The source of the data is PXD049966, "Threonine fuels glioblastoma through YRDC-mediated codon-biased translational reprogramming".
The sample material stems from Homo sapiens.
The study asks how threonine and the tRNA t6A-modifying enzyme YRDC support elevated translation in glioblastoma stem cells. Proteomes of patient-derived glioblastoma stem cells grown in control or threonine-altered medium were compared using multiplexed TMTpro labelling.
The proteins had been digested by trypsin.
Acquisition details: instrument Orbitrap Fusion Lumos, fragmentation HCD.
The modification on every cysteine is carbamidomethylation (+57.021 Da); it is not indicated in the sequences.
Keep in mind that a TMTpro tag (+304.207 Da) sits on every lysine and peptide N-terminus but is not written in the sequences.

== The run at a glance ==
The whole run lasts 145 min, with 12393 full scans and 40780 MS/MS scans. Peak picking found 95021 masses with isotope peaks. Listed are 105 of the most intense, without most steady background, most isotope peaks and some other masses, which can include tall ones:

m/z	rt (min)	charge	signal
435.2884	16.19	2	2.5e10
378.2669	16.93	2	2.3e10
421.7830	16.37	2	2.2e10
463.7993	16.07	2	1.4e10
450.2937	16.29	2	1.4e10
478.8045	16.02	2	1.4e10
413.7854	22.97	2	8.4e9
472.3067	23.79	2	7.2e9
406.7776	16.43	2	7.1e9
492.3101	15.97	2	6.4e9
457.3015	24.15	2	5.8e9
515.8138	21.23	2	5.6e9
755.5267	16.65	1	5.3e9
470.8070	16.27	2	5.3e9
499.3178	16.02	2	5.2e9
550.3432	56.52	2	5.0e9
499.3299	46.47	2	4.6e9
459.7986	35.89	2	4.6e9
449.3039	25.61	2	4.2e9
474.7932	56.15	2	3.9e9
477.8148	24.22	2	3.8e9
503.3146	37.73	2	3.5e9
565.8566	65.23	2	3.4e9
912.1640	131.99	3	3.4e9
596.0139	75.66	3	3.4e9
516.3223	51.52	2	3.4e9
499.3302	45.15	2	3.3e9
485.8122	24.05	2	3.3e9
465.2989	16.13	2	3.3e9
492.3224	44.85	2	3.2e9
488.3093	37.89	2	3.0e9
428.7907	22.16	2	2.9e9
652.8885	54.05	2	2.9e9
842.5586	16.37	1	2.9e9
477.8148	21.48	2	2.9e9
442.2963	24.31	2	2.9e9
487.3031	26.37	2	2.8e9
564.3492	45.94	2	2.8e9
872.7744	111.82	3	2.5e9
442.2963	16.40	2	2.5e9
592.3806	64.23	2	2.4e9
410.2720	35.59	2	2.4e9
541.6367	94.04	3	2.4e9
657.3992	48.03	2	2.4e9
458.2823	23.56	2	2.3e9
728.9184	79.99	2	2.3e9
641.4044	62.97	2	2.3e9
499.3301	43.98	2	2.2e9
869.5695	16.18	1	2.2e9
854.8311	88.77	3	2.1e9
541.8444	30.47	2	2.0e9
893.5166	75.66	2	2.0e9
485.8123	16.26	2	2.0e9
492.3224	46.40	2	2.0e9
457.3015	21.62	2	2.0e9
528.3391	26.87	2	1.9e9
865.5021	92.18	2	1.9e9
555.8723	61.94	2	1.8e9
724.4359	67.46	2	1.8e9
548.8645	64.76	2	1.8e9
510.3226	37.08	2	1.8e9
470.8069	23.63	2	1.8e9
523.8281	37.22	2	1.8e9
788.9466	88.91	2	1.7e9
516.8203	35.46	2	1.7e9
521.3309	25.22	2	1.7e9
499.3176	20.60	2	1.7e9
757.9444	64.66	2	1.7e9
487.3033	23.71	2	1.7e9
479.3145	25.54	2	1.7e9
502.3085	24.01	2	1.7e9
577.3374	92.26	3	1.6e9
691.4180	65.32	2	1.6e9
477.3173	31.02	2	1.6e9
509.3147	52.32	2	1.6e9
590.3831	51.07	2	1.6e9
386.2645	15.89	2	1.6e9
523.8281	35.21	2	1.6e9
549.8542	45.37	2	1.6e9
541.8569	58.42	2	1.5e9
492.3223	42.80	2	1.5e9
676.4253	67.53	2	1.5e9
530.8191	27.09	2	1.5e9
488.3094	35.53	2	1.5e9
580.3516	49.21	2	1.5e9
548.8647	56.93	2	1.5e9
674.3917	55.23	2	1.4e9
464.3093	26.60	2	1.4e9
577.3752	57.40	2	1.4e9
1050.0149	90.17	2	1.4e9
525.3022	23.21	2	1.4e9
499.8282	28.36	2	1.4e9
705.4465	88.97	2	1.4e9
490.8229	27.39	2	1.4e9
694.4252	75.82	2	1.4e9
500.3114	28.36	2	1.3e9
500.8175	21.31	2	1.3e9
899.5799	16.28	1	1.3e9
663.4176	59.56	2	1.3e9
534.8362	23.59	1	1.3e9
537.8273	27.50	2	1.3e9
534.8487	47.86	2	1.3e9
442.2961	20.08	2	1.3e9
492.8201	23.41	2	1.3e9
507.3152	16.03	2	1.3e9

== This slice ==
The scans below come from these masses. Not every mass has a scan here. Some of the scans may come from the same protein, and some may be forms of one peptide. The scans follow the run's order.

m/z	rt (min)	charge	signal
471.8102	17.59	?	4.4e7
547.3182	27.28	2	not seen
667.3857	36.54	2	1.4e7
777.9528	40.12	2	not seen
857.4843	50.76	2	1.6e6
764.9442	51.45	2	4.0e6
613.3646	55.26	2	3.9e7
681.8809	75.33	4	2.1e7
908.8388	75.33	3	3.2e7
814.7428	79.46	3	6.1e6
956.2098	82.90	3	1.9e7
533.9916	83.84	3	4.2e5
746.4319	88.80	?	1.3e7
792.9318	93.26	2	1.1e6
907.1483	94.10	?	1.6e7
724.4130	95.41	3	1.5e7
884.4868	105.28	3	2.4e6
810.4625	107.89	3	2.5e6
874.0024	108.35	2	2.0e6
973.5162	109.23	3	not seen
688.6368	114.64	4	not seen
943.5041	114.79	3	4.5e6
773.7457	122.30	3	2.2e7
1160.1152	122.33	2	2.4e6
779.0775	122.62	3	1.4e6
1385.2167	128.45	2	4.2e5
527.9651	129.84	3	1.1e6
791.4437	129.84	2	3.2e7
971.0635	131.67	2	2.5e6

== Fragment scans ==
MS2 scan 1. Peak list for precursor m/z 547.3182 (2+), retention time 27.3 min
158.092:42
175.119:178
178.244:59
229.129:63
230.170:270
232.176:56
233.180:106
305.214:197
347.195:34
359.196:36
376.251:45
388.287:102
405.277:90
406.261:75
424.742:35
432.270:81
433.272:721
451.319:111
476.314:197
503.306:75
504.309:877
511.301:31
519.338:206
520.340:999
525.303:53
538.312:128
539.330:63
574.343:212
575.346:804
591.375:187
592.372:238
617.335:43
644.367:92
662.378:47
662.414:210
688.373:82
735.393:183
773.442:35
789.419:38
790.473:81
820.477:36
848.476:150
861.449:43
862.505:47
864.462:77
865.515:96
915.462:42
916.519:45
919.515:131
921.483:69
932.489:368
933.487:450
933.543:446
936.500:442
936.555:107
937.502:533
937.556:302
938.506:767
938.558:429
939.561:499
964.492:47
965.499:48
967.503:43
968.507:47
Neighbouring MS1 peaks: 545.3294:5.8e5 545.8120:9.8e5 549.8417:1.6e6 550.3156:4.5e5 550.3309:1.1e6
Candidate: TAGGSGLAR - 90%
Source protein: E3 ubiquitin-protein ligase TRIP12 (TRIP12, Q14669)
Interpreted peaks:
158.092 → y_1-NH3
175.119 → y_1
229.129 → y_2-NH3
305.214 → cleaved tag
406.261 → b_1
538.312 → prec-H2O++
617.335 → y_7
688.373 → y_8
735.393 → b_6
820.477 → a_7
848.476 → b_7
919.515 → b_8

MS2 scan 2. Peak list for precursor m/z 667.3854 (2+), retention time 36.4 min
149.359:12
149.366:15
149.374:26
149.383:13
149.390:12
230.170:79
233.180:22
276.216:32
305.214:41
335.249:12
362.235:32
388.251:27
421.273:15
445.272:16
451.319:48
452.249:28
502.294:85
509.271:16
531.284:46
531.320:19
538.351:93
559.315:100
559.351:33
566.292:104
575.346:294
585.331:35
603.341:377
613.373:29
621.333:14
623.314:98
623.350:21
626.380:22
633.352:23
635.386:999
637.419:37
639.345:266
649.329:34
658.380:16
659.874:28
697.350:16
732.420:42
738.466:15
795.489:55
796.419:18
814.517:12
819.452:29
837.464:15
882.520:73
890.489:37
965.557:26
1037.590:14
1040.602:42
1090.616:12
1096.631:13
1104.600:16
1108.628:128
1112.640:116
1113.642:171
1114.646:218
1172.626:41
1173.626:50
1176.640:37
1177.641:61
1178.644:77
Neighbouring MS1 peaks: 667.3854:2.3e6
Candidate: M(+15.99)SGTVSK - 90%
Source protein: Vacuolar protein sorting-associated protein 45 (VPS45, Q9NRW7)
Interpreted peaks:
305.214 → cleaved tag
451.319 → y_1
452.249 → b_1
538.351 → y_2
633.352 → b_4-CH4SO
635.386 → prec-CH4SO++
637.419 → y_3
658.380 → prec-H2O++
697.350 → b_4
732.420 → b_5-CH4SO
738.466 → y_4
795.489 → y_5
796.419 → b_5
819.452 → b_6-CH4SO
882.520 → y_6

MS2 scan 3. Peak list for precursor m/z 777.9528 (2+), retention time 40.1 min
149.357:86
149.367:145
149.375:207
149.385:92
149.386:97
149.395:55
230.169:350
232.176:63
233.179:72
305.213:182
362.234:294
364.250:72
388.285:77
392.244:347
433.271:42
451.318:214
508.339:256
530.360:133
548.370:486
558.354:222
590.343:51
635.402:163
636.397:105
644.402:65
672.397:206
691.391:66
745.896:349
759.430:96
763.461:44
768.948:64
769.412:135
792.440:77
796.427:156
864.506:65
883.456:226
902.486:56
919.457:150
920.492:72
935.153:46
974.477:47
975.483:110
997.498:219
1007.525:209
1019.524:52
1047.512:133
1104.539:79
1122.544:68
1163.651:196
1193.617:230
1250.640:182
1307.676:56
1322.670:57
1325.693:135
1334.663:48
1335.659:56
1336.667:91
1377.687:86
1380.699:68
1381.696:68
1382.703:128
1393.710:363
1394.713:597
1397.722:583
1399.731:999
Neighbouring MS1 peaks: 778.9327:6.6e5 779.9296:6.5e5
Candidate: SPTTTQSPK - 99%
Source protein: E3 ubiquitin-protein ligase TRIP12 (TRIP12, Q14669)
Interpreted peaks:
305.213 → cleaved tag
364.250 → a_1
392.244 → b_1
451.318 → y_1
530.360 → y_2-H2O
548.370 → y_2
590.343 → b_3
635.402 → y_3
691.391 → b_4
763.461 → y_4
768.948 → prec-H2O++
792.440 → b_5
864.506 → y_5
902.486 → b_6-H2O
920.492 → b_6
1007.525 → b_7
1163.651 → y_8
Probably co-isolated: GPVNSCQGK/2 at m/z 777.93, with y_2 508.339, b_3 558.354, y_3 636.397, b_4 672.397, b_5 759.430, y_4 796.427, y_5 883.456, b_6 919.457, y_6 997.498, b_7 1047.512, b_8 1104.539, y_8 1193.617

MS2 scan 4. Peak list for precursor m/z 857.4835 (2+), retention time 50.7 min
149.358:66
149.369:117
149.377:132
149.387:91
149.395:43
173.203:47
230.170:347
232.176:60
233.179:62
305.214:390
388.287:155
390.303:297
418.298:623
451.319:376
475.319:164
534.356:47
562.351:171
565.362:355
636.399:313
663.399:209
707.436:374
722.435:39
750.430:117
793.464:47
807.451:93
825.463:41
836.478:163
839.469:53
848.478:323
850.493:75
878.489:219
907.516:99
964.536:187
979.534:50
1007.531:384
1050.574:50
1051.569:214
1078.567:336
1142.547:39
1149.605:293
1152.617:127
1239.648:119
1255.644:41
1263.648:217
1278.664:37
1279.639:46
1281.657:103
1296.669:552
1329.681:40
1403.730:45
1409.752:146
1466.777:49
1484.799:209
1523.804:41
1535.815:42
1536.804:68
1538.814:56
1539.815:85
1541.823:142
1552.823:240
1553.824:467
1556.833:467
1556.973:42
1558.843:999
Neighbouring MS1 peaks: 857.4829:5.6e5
Candidate: IGSTSGAEAANK - 99%
Source protein: Dual E2 ubiquitin-conjugating enzyme/E3 ubiquitin-protein ligase BIRC6 (BIRC6, Q9NR09)
Interpreted peaks:
305.214 → cleaved tag
390.303 → a_1
418.298 → b_1
451.319 → y_1
475.319 → b_2
534.356 → a_3
562.351 → b_3
565.362 → y_2
636.399 → y_3
663.399 → b_4
707.436 → y_4
722.435 → a_5
750.430 → b_5
807.451 → b_6
836.478 → y_5
848.478 → prec-H2O++
850.493 → a_7
878.489 → b_7
907.516 → y_6
964.536 → y_7
979.534 → a_8
1007.531 → b_8
1050.574 → a_9
1051.569 → y_8
1078.567 → b_9
1149.605 → b_10
1152.617 → y_9
1239.648 → y_10
1263.648 → b_11
1278.664 → y_11-H2O
1279.639 → y_11-NH3
1296.669 → y_11

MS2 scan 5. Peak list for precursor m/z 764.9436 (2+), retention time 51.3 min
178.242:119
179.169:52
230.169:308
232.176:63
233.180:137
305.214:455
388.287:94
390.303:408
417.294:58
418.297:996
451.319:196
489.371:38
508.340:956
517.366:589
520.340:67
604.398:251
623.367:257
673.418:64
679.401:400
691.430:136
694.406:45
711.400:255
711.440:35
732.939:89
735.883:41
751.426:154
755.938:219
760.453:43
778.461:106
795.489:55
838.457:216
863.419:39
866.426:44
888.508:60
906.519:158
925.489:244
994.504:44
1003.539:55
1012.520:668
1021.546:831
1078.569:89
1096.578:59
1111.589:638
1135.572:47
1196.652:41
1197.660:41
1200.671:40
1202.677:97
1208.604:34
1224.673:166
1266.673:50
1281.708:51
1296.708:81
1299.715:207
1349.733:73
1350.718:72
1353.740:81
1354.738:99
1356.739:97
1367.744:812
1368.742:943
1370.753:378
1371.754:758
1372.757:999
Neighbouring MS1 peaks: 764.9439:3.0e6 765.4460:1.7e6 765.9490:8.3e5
Candidate: IVSSSQDGK - 99%
Source protein: Guanine nucleotide-binding protein subunit beta-5 (GNB5, O14775)
Interpreted peaks:
305.214 → cleaved tag
390.303 → a_1
418.297 → b_1
451.319 → y_1
489.371 → a_2
508.340 → y_2
517.366 → b_2
604.398 → b_3
623.367 → y_3
673.418 → b_4-H2O
691.430 → b_4
751.426 → y_4
755.938 → prec-H2O++
760.453 → b_5-H2O
778.461 → b_5
838.457 → y_5
888.508 → b_6-H2O
906.519 → b_6
925.489 → y_6
994.504 → y_7-H2O
1003.539 → b_7-H2O
1012.520 → y_7
1021.546 → b_7
1078.569 → b_8
1111.589 → y_8

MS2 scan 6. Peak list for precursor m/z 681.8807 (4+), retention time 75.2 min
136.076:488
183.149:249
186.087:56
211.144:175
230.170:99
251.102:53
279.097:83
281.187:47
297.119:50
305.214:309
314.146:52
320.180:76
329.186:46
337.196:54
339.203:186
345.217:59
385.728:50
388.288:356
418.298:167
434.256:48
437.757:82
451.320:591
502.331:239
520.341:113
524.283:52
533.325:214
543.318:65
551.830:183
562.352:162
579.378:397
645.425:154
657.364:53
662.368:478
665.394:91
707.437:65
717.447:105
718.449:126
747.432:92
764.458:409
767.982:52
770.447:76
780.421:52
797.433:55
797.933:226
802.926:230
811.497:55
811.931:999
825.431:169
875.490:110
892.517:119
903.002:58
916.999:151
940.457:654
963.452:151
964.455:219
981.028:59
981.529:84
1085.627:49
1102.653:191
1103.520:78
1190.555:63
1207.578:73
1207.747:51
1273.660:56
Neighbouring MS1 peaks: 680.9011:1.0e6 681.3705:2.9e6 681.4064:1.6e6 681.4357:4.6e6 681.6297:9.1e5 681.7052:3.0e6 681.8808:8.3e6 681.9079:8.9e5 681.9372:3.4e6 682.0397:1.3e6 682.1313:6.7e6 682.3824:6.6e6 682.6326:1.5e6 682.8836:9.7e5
Candidate: IDEYDYSKPIQGQQK - 99%
Source protein: Succinate dehydrogenase [ubiquinone] flavoprotein subunit, mitochondrial (SDHA, P31040)
Interpreted peaks:
136.076 → imm(Y)
183.149 → PI-CO internal
186.087 → QG internal
211.144 → PI internal
251.102 → YS internal
279.097 → YD internal
305.214 → cleaved tag
314.146 → QGQ internal
339.203 → PIQ internal
418.298 → b_1
451.320 → y_1
502.331 → SK-H2O internal
520.341 → SK internal
524.283 → PIQGQ internal
533.325 → b_2
543.318 → y_7-NH3++
551.830 → y_7++
562.352 → y_2-NH3
579.378 → y_2
662.368 → b_3
707.437 → y_3
747.432 → y_4-NH3
764.458 → y_4
767.982 → y_8++
797.433 → a_4
802.926 → b_8-H2O++
811.497 → y_9++
811.931 → b_8++
825.431 → b_4
875.490 → y_5-NH3
892.517 → y_5
916.999 → b_10++
940.457 → b_5
981.028 → b_11++
981.529 → b_11++ M+1
1085.627 → y_7-NH3
1102.653 → y_7
1103.520 → b_6
1190.555 → b_7

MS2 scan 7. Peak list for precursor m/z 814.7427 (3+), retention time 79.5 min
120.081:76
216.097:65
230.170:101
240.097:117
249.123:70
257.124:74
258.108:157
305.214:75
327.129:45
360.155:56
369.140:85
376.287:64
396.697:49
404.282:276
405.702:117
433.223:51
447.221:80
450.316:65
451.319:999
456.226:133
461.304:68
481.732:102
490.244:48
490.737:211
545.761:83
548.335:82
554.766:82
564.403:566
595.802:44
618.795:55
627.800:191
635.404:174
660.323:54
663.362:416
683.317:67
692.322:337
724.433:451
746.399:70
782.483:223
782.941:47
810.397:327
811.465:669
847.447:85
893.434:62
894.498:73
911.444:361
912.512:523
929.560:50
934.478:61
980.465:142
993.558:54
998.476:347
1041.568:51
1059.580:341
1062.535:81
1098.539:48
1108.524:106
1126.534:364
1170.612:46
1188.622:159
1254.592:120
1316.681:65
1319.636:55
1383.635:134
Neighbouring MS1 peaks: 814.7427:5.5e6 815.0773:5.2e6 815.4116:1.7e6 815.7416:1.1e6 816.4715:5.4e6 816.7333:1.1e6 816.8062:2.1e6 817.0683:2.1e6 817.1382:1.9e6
Candidate: VGSDM(+15.99)TSQQEFTSCLK - 99%
Source protein: Peroxisomal biogenesis factor 19 (PEX19, P40855)
Interpreted peaks:
120.081 → imm(F)
216.097 → SQ internal
240.097 → QE-H2O internal
249.123 → FT internal
257.124 → QQ internal
258.108 → QE internal
305.214 → cleaved tag
376.287 → a_1
404.282 → b_1
451.319 → y_1
461.304 → b_2
548.335 → b_3
564.403 → y_2
663.362 → b_4
724.433 → y_3
746.399 → b_5-CH4SO
810.397 → b_5
811.465 → y_4
847.447 → b_6-CH4SO
893.434 → b_6-H2O
894.498 → y_5-H2O
911.444 → b_6
912.512 → y_5
934.478 → b_7-CH4SO
980.465 → b_7-H2O
998.476 → b_7
1041.568 → y_6-H2O
1059.580 → y_6
1062.535 → b_8-CH4SO
1098.539 → a_8
1108.524 → b_8-H2O
1126.534 → b_8
1170.612 → y_7-H2O
1188.622 → y_7
1254.592 → b_9
1316.681 → y_8
1319.636 → b_10-CH4SO
1383.635 → b_10

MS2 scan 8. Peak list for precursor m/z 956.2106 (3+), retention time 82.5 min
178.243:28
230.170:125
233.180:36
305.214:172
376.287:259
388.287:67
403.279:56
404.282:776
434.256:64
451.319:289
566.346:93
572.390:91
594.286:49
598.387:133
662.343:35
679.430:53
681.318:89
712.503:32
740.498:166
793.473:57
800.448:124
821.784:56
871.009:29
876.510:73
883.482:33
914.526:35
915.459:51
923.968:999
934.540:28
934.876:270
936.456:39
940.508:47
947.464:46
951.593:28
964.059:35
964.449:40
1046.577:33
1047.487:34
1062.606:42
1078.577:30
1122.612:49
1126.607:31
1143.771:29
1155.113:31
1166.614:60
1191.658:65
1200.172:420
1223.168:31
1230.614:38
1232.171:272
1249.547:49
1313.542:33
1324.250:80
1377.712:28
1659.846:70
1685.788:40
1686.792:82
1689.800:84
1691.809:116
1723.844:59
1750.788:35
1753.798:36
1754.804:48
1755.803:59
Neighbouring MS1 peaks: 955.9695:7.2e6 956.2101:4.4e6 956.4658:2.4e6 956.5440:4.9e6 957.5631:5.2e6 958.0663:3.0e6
Candidate: VPPIKPNAGEESVM(+15.99)NLDK - 99%
Source protein: Succinate dehydrogenase [ubiquinone] flavoprotein subunit, mitochondrial (SDHA, P31040)
Interpreted peaks:
305.214 → cleaved tag
376.287 → a_1
404.282 → b_1
451.319 → y_1
566.346 → y_2
572.390 → b_5++
598.387 → b_3
679.430 → y_3
740.498 → PPIK internal
793.473 → y_4
821.784 → y_17+++
871.009 → b_11++
876.510 → y_5-CH4SO
914.526 → b_12++
934.876 → prec-CH4SO+++
940.508 → y_5
951.593 → PPIKPN internal
964.059 → b_13++
1046.577 → y_14-CH4SO++
1062.606 → y_7-CH4SO
1078.577 → y_14++
1126.607 → y_7
1143.771 → b_5
1191.658 → y_8-CH4SO
1200.172 → y_17-CH4SO++
1223.168 → y_17-H2O++
1232.171 → y_17++
1377.712 → y_10-CH4SO
1659.846 → y_13-CH4SO
1723.844 → y_13
Probably co-isolated: ECSPWM(+15.99)SDFK/2 at m/z 955.97, with b_2 594.286, b_3 681.318, y_4 800.448, b_5 964.449, y_7 1230.614, b_8 1313.542

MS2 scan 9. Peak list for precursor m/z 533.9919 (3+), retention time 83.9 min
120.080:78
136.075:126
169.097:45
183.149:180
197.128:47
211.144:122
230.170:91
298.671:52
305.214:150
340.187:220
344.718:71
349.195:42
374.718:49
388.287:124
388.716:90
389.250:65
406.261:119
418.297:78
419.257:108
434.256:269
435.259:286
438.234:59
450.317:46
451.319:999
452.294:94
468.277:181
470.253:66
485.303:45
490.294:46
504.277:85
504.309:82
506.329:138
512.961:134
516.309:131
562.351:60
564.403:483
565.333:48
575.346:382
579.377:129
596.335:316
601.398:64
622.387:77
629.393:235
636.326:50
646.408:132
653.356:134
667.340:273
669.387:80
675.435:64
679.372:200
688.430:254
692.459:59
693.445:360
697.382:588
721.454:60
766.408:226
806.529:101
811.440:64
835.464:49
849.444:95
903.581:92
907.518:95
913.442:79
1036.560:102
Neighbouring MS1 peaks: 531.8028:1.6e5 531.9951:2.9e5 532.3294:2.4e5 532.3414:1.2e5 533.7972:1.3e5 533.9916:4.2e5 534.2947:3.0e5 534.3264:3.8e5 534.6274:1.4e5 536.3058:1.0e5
Candidate: YQTPLELK - 99%
Source protein: Nuclear pore complex protein Nup98-Nup96 (NUP98, P52948)
Interpreted peaks:
136.075 → imm(Y)
183.149 → PL-CO internal
211.144 → PL internal
305.214 → cleaved tag
340.187 → PLE internal
451.319 → y_1
452.294 → y_5++
468.277 → b_1
564.403 → y_2
596.335 → b_2
669.387 → a_3
675.435 → y_3-H2O
679.372 → b_3-H2O
693.445 → y_3
697.382 → b_3
806.529 → y_4
903.581 → y_5
907.518 → b_5
1036.560 → b_6

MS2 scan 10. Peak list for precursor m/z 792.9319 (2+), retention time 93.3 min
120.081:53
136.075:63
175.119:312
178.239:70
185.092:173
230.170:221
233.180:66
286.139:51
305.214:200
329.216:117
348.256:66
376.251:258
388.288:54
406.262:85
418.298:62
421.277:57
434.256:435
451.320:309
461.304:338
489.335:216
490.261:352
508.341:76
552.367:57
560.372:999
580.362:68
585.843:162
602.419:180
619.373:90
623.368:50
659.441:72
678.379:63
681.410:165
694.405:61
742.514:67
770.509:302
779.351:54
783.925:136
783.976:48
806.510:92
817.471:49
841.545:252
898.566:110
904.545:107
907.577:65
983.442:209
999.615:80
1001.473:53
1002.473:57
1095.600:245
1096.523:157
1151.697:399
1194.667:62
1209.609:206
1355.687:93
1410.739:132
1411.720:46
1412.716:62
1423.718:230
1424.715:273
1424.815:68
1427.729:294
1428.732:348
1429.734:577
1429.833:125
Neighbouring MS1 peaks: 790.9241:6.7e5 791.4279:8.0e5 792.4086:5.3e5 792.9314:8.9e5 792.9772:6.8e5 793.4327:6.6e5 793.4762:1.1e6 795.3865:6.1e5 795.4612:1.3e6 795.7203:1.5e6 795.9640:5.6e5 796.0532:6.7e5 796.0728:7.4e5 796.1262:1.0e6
Candidate: ALLGFSSDVTDR - 99%
Source protein: Striatin (STRN, O43815)
Interpreted peaks:
120.081 → imm(F)
175.119 → y_1
305.214 → cleaved tag
348.256 → a_1
376.251 → b_1
489.335 → b_2
490.261 → y_4
602.419 → b_3
659.441 → b_4
779.351 → y_7
783.925 → prec-H2O++
806.510 → b_5
983.442 → y_9
1095.600 → b_8
1096.523 → y_10
1194.667 → b_9
1209.609 → y_11
1410.739 → b_11

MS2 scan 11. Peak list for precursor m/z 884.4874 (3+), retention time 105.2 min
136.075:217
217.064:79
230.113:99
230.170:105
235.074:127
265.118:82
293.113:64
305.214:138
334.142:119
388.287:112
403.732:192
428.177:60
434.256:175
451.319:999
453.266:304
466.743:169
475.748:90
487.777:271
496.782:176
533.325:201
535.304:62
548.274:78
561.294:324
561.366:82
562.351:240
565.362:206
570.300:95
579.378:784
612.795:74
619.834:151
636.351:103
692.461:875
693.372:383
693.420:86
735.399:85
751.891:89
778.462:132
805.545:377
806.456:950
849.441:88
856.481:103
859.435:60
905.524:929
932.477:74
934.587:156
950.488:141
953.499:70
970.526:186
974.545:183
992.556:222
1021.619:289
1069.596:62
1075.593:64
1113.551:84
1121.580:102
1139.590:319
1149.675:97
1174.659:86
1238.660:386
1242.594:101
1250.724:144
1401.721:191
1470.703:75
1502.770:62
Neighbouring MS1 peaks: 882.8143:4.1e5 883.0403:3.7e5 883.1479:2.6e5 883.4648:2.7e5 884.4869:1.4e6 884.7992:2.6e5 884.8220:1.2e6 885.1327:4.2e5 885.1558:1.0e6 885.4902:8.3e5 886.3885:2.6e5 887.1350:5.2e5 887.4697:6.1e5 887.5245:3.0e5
Candidate: ETTGIVSM(+15.99)VYTQSEILQK - 99%
Source protein: Vacuolar protein sorting-associated protein 45 (VPS45, Q9NRW7)
Interpreted peaks:
136.075 → imm(Y)
217.064 → SM(+15.99)-H2O internal
230.113 → TQ internal
235.074 → SM(+15.99) internal
265.118 → YT internal
305.214 → cleaved tag
334.142 → VSM(+15.99) internal
434.256 → b_1
451.319 → y_1
535.304 → b_2
561.366 → y_2-H2O
562.351 → y_2-NH3
579.378 → y_2
636.351 → b_3
692.461 → y_3
693.372 → b_4
778.462 → a_5
805.545 → y_4
806.456 → b_5
905.524 → b_6
934.587 → y_5
974.545 → b_7-H2O
992.556 → b_7
1021.619 → y_6
1075.593 → b_8-CH4SO
1121.580 → b_8-H2O
1139.590 → b_8
1149.675 → y_7
1174.659 → b_9-CH4SO
1238.660 → b_9
1250.724 → y_8
1401.721 → b_10
1502.770 → b_11

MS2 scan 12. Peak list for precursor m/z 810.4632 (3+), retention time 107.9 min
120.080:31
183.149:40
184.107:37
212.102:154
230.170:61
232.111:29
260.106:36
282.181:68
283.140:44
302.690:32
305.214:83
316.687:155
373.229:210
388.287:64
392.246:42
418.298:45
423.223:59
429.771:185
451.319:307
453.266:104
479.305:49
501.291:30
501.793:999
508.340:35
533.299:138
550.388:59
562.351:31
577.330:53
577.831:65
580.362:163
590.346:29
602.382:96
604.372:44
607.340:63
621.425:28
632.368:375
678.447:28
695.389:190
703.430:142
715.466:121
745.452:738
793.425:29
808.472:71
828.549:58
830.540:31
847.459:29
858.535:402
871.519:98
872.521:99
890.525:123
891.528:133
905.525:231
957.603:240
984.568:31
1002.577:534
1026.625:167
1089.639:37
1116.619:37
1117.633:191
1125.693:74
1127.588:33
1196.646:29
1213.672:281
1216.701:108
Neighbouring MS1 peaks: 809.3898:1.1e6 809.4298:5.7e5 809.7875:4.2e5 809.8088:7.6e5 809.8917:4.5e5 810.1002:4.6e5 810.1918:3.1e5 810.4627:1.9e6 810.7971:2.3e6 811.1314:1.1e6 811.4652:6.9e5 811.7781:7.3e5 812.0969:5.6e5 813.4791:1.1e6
Candidate: NNVLIVCVPNPPIDEK - 99%
Source protein: Nuclear pore complex protein Nup50 (NUP50, Q9UKX7)
Interpreted peaks:
184.107 → PN-CO internal
212.102 → PN internal
232.111 → VC-CO internal
260.106 → VC internal
305.214 → cleaved tag
423.223 → PPID internal
451.319 → y_1
453.266 → y_5++
501.793 → y_6++
533.299 → b_2
562.351 → y_2-H2O
580.362 → y_2
604.372 → a_3
607.340 → y_8++
632.368 → b_3
695.389 → y_3
745.452 → b_4
808.472 → y_4
830.540 → a_5
858.535 → b_5
905.525 → y_5
957.603 → b_6
984.568 → y_6-H2O
1002.577 → y_6
1089.639 → a_7
1116.619 → y_7
1117.633 → b_7
1196.646 → y_8-NH3
1213.672 → y_8
1216.701 → b_8
Probably co-isolated: EVGIPAPNAVATLPDNIK/3 at m/z 809.81, with b_3 590.346, y_3 678.447, b_4 703.430, b_6 871.519, y_5 890.525

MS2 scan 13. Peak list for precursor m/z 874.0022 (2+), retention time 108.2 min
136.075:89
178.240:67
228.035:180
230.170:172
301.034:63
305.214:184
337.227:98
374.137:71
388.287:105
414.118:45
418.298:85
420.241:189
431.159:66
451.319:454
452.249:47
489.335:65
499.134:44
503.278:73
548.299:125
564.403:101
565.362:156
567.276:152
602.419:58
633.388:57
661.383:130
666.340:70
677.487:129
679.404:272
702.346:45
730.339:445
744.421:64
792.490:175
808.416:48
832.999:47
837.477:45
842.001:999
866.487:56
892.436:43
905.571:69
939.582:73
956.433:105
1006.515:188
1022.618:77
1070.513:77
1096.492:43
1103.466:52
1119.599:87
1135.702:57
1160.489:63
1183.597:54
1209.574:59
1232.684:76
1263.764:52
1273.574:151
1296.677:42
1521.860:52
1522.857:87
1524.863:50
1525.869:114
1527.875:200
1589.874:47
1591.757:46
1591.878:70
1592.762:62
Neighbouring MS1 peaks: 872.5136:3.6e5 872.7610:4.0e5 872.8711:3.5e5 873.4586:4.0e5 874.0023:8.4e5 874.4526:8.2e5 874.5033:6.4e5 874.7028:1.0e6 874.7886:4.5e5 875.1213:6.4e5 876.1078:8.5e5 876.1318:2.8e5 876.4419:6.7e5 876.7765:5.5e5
Candidate: DQLM(+15.99)FDLLK - 99%
Source protein: Dual E2 ubiquitin-conjugating enzyme/E3 ubiquitin-protein ligase BIRC6 (BIRC6, Q9NR09)
Interpreted peaks:
305.214 → cleaved tag
420.241 → b_1
451.319 → y_1
548.299 → b_2
564.403 → y_2
633.388 → a_3
661.383 → b_3
677.487 → y_3
744.421 → b_4-CH4SO
808.416 → b_4
842.001 → prec-CH4SO++
939.582 → y_5
1006.515 → b_6-CH4SO
1022.618 → y_6-CH4SO
1070.513 → b_6
1119.599 → b_7-CH4SO
1135.702 → y_7-CH4SO
1183.597 → b_7
1232.684 → b_8-CH4SO
1263.764 → y_8-CH4SO
1296.677 → b_8

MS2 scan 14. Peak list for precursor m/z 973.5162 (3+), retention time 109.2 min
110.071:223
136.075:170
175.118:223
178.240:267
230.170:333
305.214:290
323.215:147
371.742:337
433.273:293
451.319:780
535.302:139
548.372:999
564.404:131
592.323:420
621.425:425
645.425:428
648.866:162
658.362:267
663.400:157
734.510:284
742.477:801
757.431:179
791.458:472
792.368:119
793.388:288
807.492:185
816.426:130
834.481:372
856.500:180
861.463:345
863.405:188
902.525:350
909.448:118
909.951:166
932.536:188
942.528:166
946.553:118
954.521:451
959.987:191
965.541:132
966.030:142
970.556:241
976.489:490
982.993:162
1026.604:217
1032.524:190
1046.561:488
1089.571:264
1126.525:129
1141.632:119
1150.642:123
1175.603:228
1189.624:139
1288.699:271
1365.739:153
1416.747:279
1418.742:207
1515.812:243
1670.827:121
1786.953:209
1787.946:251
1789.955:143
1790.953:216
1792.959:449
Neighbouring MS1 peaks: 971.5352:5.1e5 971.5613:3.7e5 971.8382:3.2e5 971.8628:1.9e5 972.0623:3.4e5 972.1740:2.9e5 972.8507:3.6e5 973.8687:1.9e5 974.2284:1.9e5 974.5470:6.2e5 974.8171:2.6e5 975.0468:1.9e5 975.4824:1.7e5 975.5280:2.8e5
Candidate: SISAQYPVVDHEFDAVVVGAGGAGLR - 90%
Source protein: Succinate dehydrogenase [ubiquinone] flavoprotein subunit, mitochondrial (SDHA, P31040)
Interpreted peaks:
110.071 → imm(H)
136.075 → imm(Y)
175.118 → y_1
305.214 → cleaved tag
658.362 → y_8
663.400 → b_4
757.431 → y_9
791.458 → b_5
856.500 → y_10
954.521 → b_6
1026.604 → y_12
1141.632 → y_13
1150.642 → b_8
1288.699 → y_14

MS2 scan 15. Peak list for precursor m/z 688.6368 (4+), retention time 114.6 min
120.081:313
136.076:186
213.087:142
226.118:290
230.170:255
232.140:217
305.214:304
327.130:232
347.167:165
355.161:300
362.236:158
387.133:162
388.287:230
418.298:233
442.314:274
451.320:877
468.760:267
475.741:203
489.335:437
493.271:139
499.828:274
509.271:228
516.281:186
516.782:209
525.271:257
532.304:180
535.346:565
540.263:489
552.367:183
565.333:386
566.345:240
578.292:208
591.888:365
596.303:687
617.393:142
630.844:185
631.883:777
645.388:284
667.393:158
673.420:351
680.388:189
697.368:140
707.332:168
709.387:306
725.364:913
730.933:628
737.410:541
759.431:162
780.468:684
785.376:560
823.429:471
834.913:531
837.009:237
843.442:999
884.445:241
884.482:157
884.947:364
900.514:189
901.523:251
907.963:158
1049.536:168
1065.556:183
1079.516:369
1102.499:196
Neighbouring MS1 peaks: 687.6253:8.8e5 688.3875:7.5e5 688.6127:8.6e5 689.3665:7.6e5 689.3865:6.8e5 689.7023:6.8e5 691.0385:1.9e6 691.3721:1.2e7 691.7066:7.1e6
Candidate: LM(+15.99)CPQEIVDYIADKK - 99%
Source protein: Acyl carrier protein, mitochondrial (NDUFAB1, O14561)
Interpreted peaks:
136.076 → imm(Y)
305.214 → cleaved tag
355.161 → PQE internal
418.298 → b_1
442.314 → y_2++
451.320 → y_1
499.828 → y_3++
535.346 → y_4++
565.333 → b_2
591.888 → y_5++
673.420 → y_6++
697.368 → a_3
725.364 → b_3
730.933 → y_7++
780.468 → y_8++
837.009 → y_9++
901.523 → y_10++
1079.516 → b_6

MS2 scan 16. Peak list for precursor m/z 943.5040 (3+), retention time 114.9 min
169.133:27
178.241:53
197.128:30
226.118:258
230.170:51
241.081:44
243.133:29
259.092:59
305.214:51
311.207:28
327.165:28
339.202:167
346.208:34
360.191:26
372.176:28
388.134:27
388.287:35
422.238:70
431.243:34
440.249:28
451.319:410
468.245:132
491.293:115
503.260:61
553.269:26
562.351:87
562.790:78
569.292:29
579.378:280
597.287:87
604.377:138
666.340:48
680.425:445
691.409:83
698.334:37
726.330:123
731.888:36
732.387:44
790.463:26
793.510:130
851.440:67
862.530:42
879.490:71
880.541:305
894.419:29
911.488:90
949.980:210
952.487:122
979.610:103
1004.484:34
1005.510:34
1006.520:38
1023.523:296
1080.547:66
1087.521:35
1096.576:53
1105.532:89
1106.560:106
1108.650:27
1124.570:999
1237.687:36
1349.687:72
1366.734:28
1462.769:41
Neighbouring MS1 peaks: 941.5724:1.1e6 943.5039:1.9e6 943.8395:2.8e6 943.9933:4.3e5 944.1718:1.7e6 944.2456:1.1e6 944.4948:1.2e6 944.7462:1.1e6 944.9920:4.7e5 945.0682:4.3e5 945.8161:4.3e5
Candidate: WLSCTATPQIEEEVSLTQK - 99%
Source protein: Nuclear pore complex protein Nup98-Nup96 (NUP98, P52948)
Interpreted peaks:
226.118 → PQ internal
241.081 → EE-H2O internal
243.133 → IE internal
259.092 → EE internal
305.214 → cleaved tag
327.165 → TPQ internal
339.202 → PQI internal
372.176 → IEE internal
388.134 → EEE internal
440.249 → TPQI internal
451.319 → y_1
468.245 → PQIE internal
491.293 → b_1
562.351 → y_2-NH3
579.378 → y_2
597.287 → PQIEE internal
604.377 → b_2
680.425 → y_3
691.409 → b_3
726.330 → PQIEEE internal
793.510 → y_4
851.440 → b_4
862.530 → y_5-H2O
880.541 → y_5
952.487 → b_5
979.610 → y_6
1005.510 → b_6-H2O
1006.520 → b_6-H2O M+1
1023.523 → b_6
1096.576 → a_7
1106.560 → b_7-H2O
1108.650 → y_7
1124.570 → b_7
1237.687 → y_8
1349.687 → b_9
1366.734 → y_9
1462.769 → b_10

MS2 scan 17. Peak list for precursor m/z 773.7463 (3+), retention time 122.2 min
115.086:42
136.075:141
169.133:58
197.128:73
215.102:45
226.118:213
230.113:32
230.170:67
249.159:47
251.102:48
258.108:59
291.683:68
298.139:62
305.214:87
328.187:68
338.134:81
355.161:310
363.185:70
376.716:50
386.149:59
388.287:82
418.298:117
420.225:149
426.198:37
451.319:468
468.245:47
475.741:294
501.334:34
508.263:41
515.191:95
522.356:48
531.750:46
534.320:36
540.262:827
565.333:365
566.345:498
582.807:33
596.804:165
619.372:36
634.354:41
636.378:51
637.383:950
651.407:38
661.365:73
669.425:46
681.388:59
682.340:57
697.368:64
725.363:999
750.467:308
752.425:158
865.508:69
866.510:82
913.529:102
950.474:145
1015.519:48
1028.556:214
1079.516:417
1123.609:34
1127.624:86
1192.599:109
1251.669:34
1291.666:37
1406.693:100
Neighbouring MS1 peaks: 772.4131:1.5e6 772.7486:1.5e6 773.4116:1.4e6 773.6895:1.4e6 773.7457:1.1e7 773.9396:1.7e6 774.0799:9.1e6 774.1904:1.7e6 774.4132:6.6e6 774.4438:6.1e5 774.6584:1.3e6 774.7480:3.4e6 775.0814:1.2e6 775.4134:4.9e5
Compared with scan 15, this peptide measures about 432.30 Da lighter. The peaks in common include that scan's b_1, b_2, b_3, b_6 and y_1.
Candidate: LM(+15.99)CPQEIVDYIADK - 99%
Source protein: Acyl carrier protein, mitochondrial (NDUFAB1, O14561)
Interpreted peaks:
136.075 → imm(Y)
215.102 → VD internal
226.118 → PQ internal
230.113 → QE-CO internal
258.108 → QE internal
305.214 → cleaved tag
328.187 → IVD internal
355.161 → PQE internal
386.149 → CPQ internal
418.298 → b_1
451.319 → y_1
468.245 → PQEI internal
501.334 → b_2-CH4SO
515.191 → CPQE internal
565.333 → b_2
566.345 → y_2
619.372 → y_3-H2O
637.383 → y_3
661.365 → b_3-CH4SO
682.340 → PQEIVD internal
697.368 → a_3
725.363 → b_3
750.467 → y_4
913.529 → y_5
950.474 → b_5
1015.519 → b_6-CH4SO
1028.556 → y_6
1079.516 → b_6
1127.624 → y_7
1192.599 → b_7
1291.666 → b_8
1406.693 → b_9

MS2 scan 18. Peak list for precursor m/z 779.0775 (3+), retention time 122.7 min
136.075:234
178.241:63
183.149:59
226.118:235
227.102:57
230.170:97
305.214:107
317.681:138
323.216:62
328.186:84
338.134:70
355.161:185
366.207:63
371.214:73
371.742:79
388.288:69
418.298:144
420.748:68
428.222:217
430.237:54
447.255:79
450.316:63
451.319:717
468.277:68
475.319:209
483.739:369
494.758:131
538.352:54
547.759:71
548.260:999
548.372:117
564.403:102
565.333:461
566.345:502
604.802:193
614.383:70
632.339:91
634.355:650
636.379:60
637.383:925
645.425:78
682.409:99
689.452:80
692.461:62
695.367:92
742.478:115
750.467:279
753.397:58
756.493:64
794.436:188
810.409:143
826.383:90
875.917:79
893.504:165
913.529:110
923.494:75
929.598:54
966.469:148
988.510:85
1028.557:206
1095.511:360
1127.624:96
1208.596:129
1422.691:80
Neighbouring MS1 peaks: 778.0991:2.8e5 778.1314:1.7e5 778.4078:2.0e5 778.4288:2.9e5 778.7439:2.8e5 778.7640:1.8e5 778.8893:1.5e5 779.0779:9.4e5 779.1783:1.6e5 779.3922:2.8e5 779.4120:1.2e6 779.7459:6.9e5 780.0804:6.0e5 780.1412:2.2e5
Relative to scan 17, the neutral mass is about 15.99 Da heavier. The peaks in common include that scan's b_2, y_1, y_2, y_3, y_4, y_5, y_6 and y_7. Moved by the same mass: that scan's b_5 to 966.469, b_6 to 1095.511, b_7 to 1208.596, b_9 to 1422.691.
Candidate: LM(+15.99)CP(+15.99)QEIVDYIADK - 75%; else something unlisted - 25%
Source protein: Acyl carrier protein, mitochondrial (NDUFAB1, O14561), if the peptide is right
Interpreted peaks:
136.075 → imm(Y)
305.214 → cleaved tag
328.186 → IVD internal
418.298 → b_1
451.319 → y_1
565.333 → b_2
566.345 → y_2
637.383 → y_3
750.467 → y_4
913.529 → y_5
966.469 → b_5
1028.557 → y_6
1095.511 → b_6
1127.624 → y_7
1208.596 → b_7
1422.691 → b_9

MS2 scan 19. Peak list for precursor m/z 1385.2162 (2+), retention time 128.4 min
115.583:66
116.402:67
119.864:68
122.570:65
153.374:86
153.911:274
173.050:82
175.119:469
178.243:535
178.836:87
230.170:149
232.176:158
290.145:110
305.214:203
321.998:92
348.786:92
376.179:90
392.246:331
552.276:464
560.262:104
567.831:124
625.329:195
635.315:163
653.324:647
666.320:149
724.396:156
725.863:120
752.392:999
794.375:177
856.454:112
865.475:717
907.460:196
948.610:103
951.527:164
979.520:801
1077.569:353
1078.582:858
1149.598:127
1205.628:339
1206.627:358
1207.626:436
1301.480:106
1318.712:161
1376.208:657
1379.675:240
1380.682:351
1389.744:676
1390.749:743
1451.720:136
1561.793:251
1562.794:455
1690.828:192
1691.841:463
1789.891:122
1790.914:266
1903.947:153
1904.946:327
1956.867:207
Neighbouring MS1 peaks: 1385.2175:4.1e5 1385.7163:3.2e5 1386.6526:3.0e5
Candidate: SCTVLNVEGDALGAGLLQNYVDR at M+1 - 99%
Source protein: Neutral amino acid transporter B(0) (SLC1A5, Q15758)
Interpreted peaks:
175.119 → y_1
290.145 → y_2
305.214 → cleaved tag
392.246 → b_1
552.276 → b_2
625.329 → a_3
635.315 → b_3-H2O
653.324 → b_3
666.320 → y_5
724.396 → a_4
752.392 → b_4
794.375 → y_6
865.475 → b_5
907.460 → y_7
951.527 → a_6
979.520 → b_6
1077.569 → y_9
1078.582 → b_7
1205.628 → y_11
1206.627 → y_11 M+1
1207.626 → b_8
1318.712 → y_12
1376.208 → prec-NH3++
1379.675 → b_10
1380.682 → b_10 M+1
1389.744 → y_13
1390.749 → y_13 M+1
1561.793 → y_15
1562.794 → y_15 M+1
1690.828 → y_16
1691.841 → b_14
1789.891 → y_17
1903.947 → y_18
1904.946 → y_18 M+1

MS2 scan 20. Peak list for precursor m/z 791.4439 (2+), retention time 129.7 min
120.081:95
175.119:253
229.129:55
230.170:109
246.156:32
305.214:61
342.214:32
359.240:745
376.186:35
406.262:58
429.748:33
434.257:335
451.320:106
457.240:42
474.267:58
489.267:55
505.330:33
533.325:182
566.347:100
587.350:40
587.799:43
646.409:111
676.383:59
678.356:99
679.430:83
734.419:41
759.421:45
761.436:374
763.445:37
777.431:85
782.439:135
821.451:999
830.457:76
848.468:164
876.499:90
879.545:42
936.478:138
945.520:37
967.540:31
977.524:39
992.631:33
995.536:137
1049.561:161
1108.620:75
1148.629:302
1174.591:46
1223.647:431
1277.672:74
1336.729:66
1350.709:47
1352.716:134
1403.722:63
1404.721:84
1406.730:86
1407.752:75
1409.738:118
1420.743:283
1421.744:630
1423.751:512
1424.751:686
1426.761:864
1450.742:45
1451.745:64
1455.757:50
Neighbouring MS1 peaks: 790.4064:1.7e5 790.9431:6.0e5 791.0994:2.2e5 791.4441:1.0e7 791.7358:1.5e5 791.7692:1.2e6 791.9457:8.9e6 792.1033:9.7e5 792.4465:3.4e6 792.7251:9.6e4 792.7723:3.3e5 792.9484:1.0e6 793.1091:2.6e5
Candidate: EVLDSFLDLAR - 99%
Source protein: Neutral amino acid transporter B(0) (SLC1A5, Q15758)
Interpreted peaks:
120.081 → imm(F)
175.119 → y_1
229.129 → y_2-NH3
246.156 → y_2
305.214 → cleaved tag
342.214 → y_3-NH3
359.240 → y_3
376.186 → FLD internal
406.262 → a_1
434.257 → b_1
457.240 → y_4-NH3
474.267 → y_4
489.267 → FLDL internal
505.330 → a_2
533.325 → b_2
587.350 → y_5
646.409 → b_3
734.419 → y_6
761.436 → b_4
782.439 → prec-H2O++
821.451 → y_7
830.457 → b_5-H2O
848.468 → b_5
936.478 → y_8
967.540 → a_6
977.524 → b_6-H2O
995.536 → b_6
1049.561 → y_9
1108.620 → b_7
1148.629 → y_10
1223.647 → b_8
1336.729 → b_9

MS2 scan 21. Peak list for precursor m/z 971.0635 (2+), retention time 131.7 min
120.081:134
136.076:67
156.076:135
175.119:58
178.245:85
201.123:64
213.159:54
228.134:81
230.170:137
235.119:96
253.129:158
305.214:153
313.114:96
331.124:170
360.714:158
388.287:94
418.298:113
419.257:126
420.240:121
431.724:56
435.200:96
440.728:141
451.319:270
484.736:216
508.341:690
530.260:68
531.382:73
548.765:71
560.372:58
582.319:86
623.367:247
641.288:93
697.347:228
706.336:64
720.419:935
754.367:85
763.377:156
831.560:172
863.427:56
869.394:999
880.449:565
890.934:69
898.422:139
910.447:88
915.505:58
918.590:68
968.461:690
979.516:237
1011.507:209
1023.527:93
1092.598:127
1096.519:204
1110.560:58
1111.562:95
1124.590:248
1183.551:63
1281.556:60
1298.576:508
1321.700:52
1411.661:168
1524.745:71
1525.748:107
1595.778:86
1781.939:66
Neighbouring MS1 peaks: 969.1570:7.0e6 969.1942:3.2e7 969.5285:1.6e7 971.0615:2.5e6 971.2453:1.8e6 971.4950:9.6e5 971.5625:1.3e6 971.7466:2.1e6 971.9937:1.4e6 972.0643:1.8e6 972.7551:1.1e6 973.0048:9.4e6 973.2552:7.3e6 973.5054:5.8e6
Candidate: DVEDFLSPLLGK - 99%
Source protein: Large ribosomal subunit protein mL49 (MRPL49, Q13405)
Interpreted peaks:
120.081 → imm(F)
305.214 → cleaved tag
420.240 → b_1
451.319 → y_1
508.341 → y_2
763.377 → b_4
831.560 → y_5
910.447 → b_5
918.590 → y_6
1023.527 → b_6
1110.560 → b_7
Probably co-isolated: NYDGDVQSDILAQGFGSLGLM(+15.99)TSVLVCPDGK/4 at m/z 970.99, with b_2 582.319, y_3 623.367, b_3 697.347, y_4 720.419, b_4 754.367, b_5 869.394, y_5 880.449, b_6 968.461, y_6 979.516, y_7 1092.598, b_7 1096.519, b_8 1183.551, b_9 1298.576, b_10 1411.661, b_11 1524.745, b_12 1595.778

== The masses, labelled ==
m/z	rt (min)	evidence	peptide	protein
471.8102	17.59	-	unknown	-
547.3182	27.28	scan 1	TAGGSGLAR	TRIP12
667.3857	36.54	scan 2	M(+15.99)SGTVSK	VPS45
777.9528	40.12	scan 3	SPTTTQSPK	TRIP12
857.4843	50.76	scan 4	IGSTSGAEAANK	BIRC6
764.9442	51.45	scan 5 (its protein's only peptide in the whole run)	IVSSSQDGK	GNB5 (rests on one peptide)
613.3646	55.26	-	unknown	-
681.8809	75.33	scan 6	IDEYDYSKPIQGQQK	SDHA
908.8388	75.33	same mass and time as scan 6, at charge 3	IDEYDYSKPIQGQQK	SDHA
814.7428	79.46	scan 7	VGSDM(+15.99)TSQQEFTSCLK	PEX19
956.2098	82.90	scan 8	VPPIKPNAGEESVM(+15.99)NLDK	SDHA
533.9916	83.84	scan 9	YQTPLELK	NUP98
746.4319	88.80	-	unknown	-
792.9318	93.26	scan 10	ALLGFSSDVTDR	STRN
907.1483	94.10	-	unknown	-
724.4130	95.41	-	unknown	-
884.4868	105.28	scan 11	ETTGIVSM(+15.99)VYTQSEILQK	VPS45
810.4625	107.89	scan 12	NNVLIVCVPNPPIDEK	NUP50
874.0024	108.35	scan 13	DQLM(+15.99)FDLLK	BIRC6
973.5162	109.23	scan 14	SISAQYPVVDHEFDAVVVGAGGAGLR	SDHA
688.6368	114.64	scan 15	LM(+15.99)CPQEIVDYIADKK	NDUFAB1
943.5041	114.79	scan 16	WLSCTATPQIEEEVSLTQK	NUP98
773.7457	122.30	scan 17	LM(+15.99)CPQEIVDYIADK	NDUFAB1
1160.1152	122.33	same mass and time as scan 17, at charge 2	LM(+15.99)CPQEIVDYIADK	NDUFAB1
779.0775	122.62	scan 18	LM(+15.99)CP(+15.99)QEIVDYIADK (uncertain)	NDUFAB1, if the peptide is right
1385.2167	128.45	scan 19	SCTVLNVEGDALGAGLLQNYVDR at M+1	SLC1A5
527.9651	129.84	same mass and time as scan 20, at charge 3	EVLDSFLDLAR	SLC1A5
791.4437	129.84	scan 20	EVLDSFLDLAR	SLC1A5
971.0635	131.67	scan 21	DVEDFLSPLLGK	MRPL49

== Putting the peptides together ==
- Scans 1 and 3: 2 peptides of E3 ubiquitin-protein ligase TRIP12 (TRIP12, Q14669). These scans cover residues 1030-1038 and 1067-1075 of its 1992 residues.
- Scans 2 and 11: 2 peptides of Vacuolar protein sorting-associated protein 45 (VPS45, Q9NRW7). These scans cover residues 30-47 and 324-330 of its 570 residues.
- Scans 4 and 13: 2 peptides of Dual E2 ubiquitin-conjugating enzyme/E3 ubiquitin-protein ligase BIRC6 (BIRC6, Q9NR09). These scans cover residues 2916-2924 and 3947-3958 of its 4857 residues.
- Scans 6, 8 and 14: 3 peptides of Succinate dehydrogenase [ubiquinone] flavoprotein subunit, mitochondrial (SDHA, P31040). These scans cover residues 50-75, 481-498 and 601-615 of its 664 residues.
- Scans 9 and 16: 2 peptides of Nuclear pore complex protein Nup98-Nup96 (NUP98, P52948). These scans cover residues 1215-1222 and 1309-1327 of its 1817 residues.
- Scans 15 and 17: 2 peptides of Acyl carrier protein, mitochondrial (NDUFAB1, O14561). These scans cover residues 138-152 of its 156 residues. Scan 18 may belong here too.
- Scans 19 and 20: 2 peptides of Neutral amino acid transporter B(0) (SLC1A5, Q15758). These scans cover residues 179-189 and 466-488 of its 541 residues.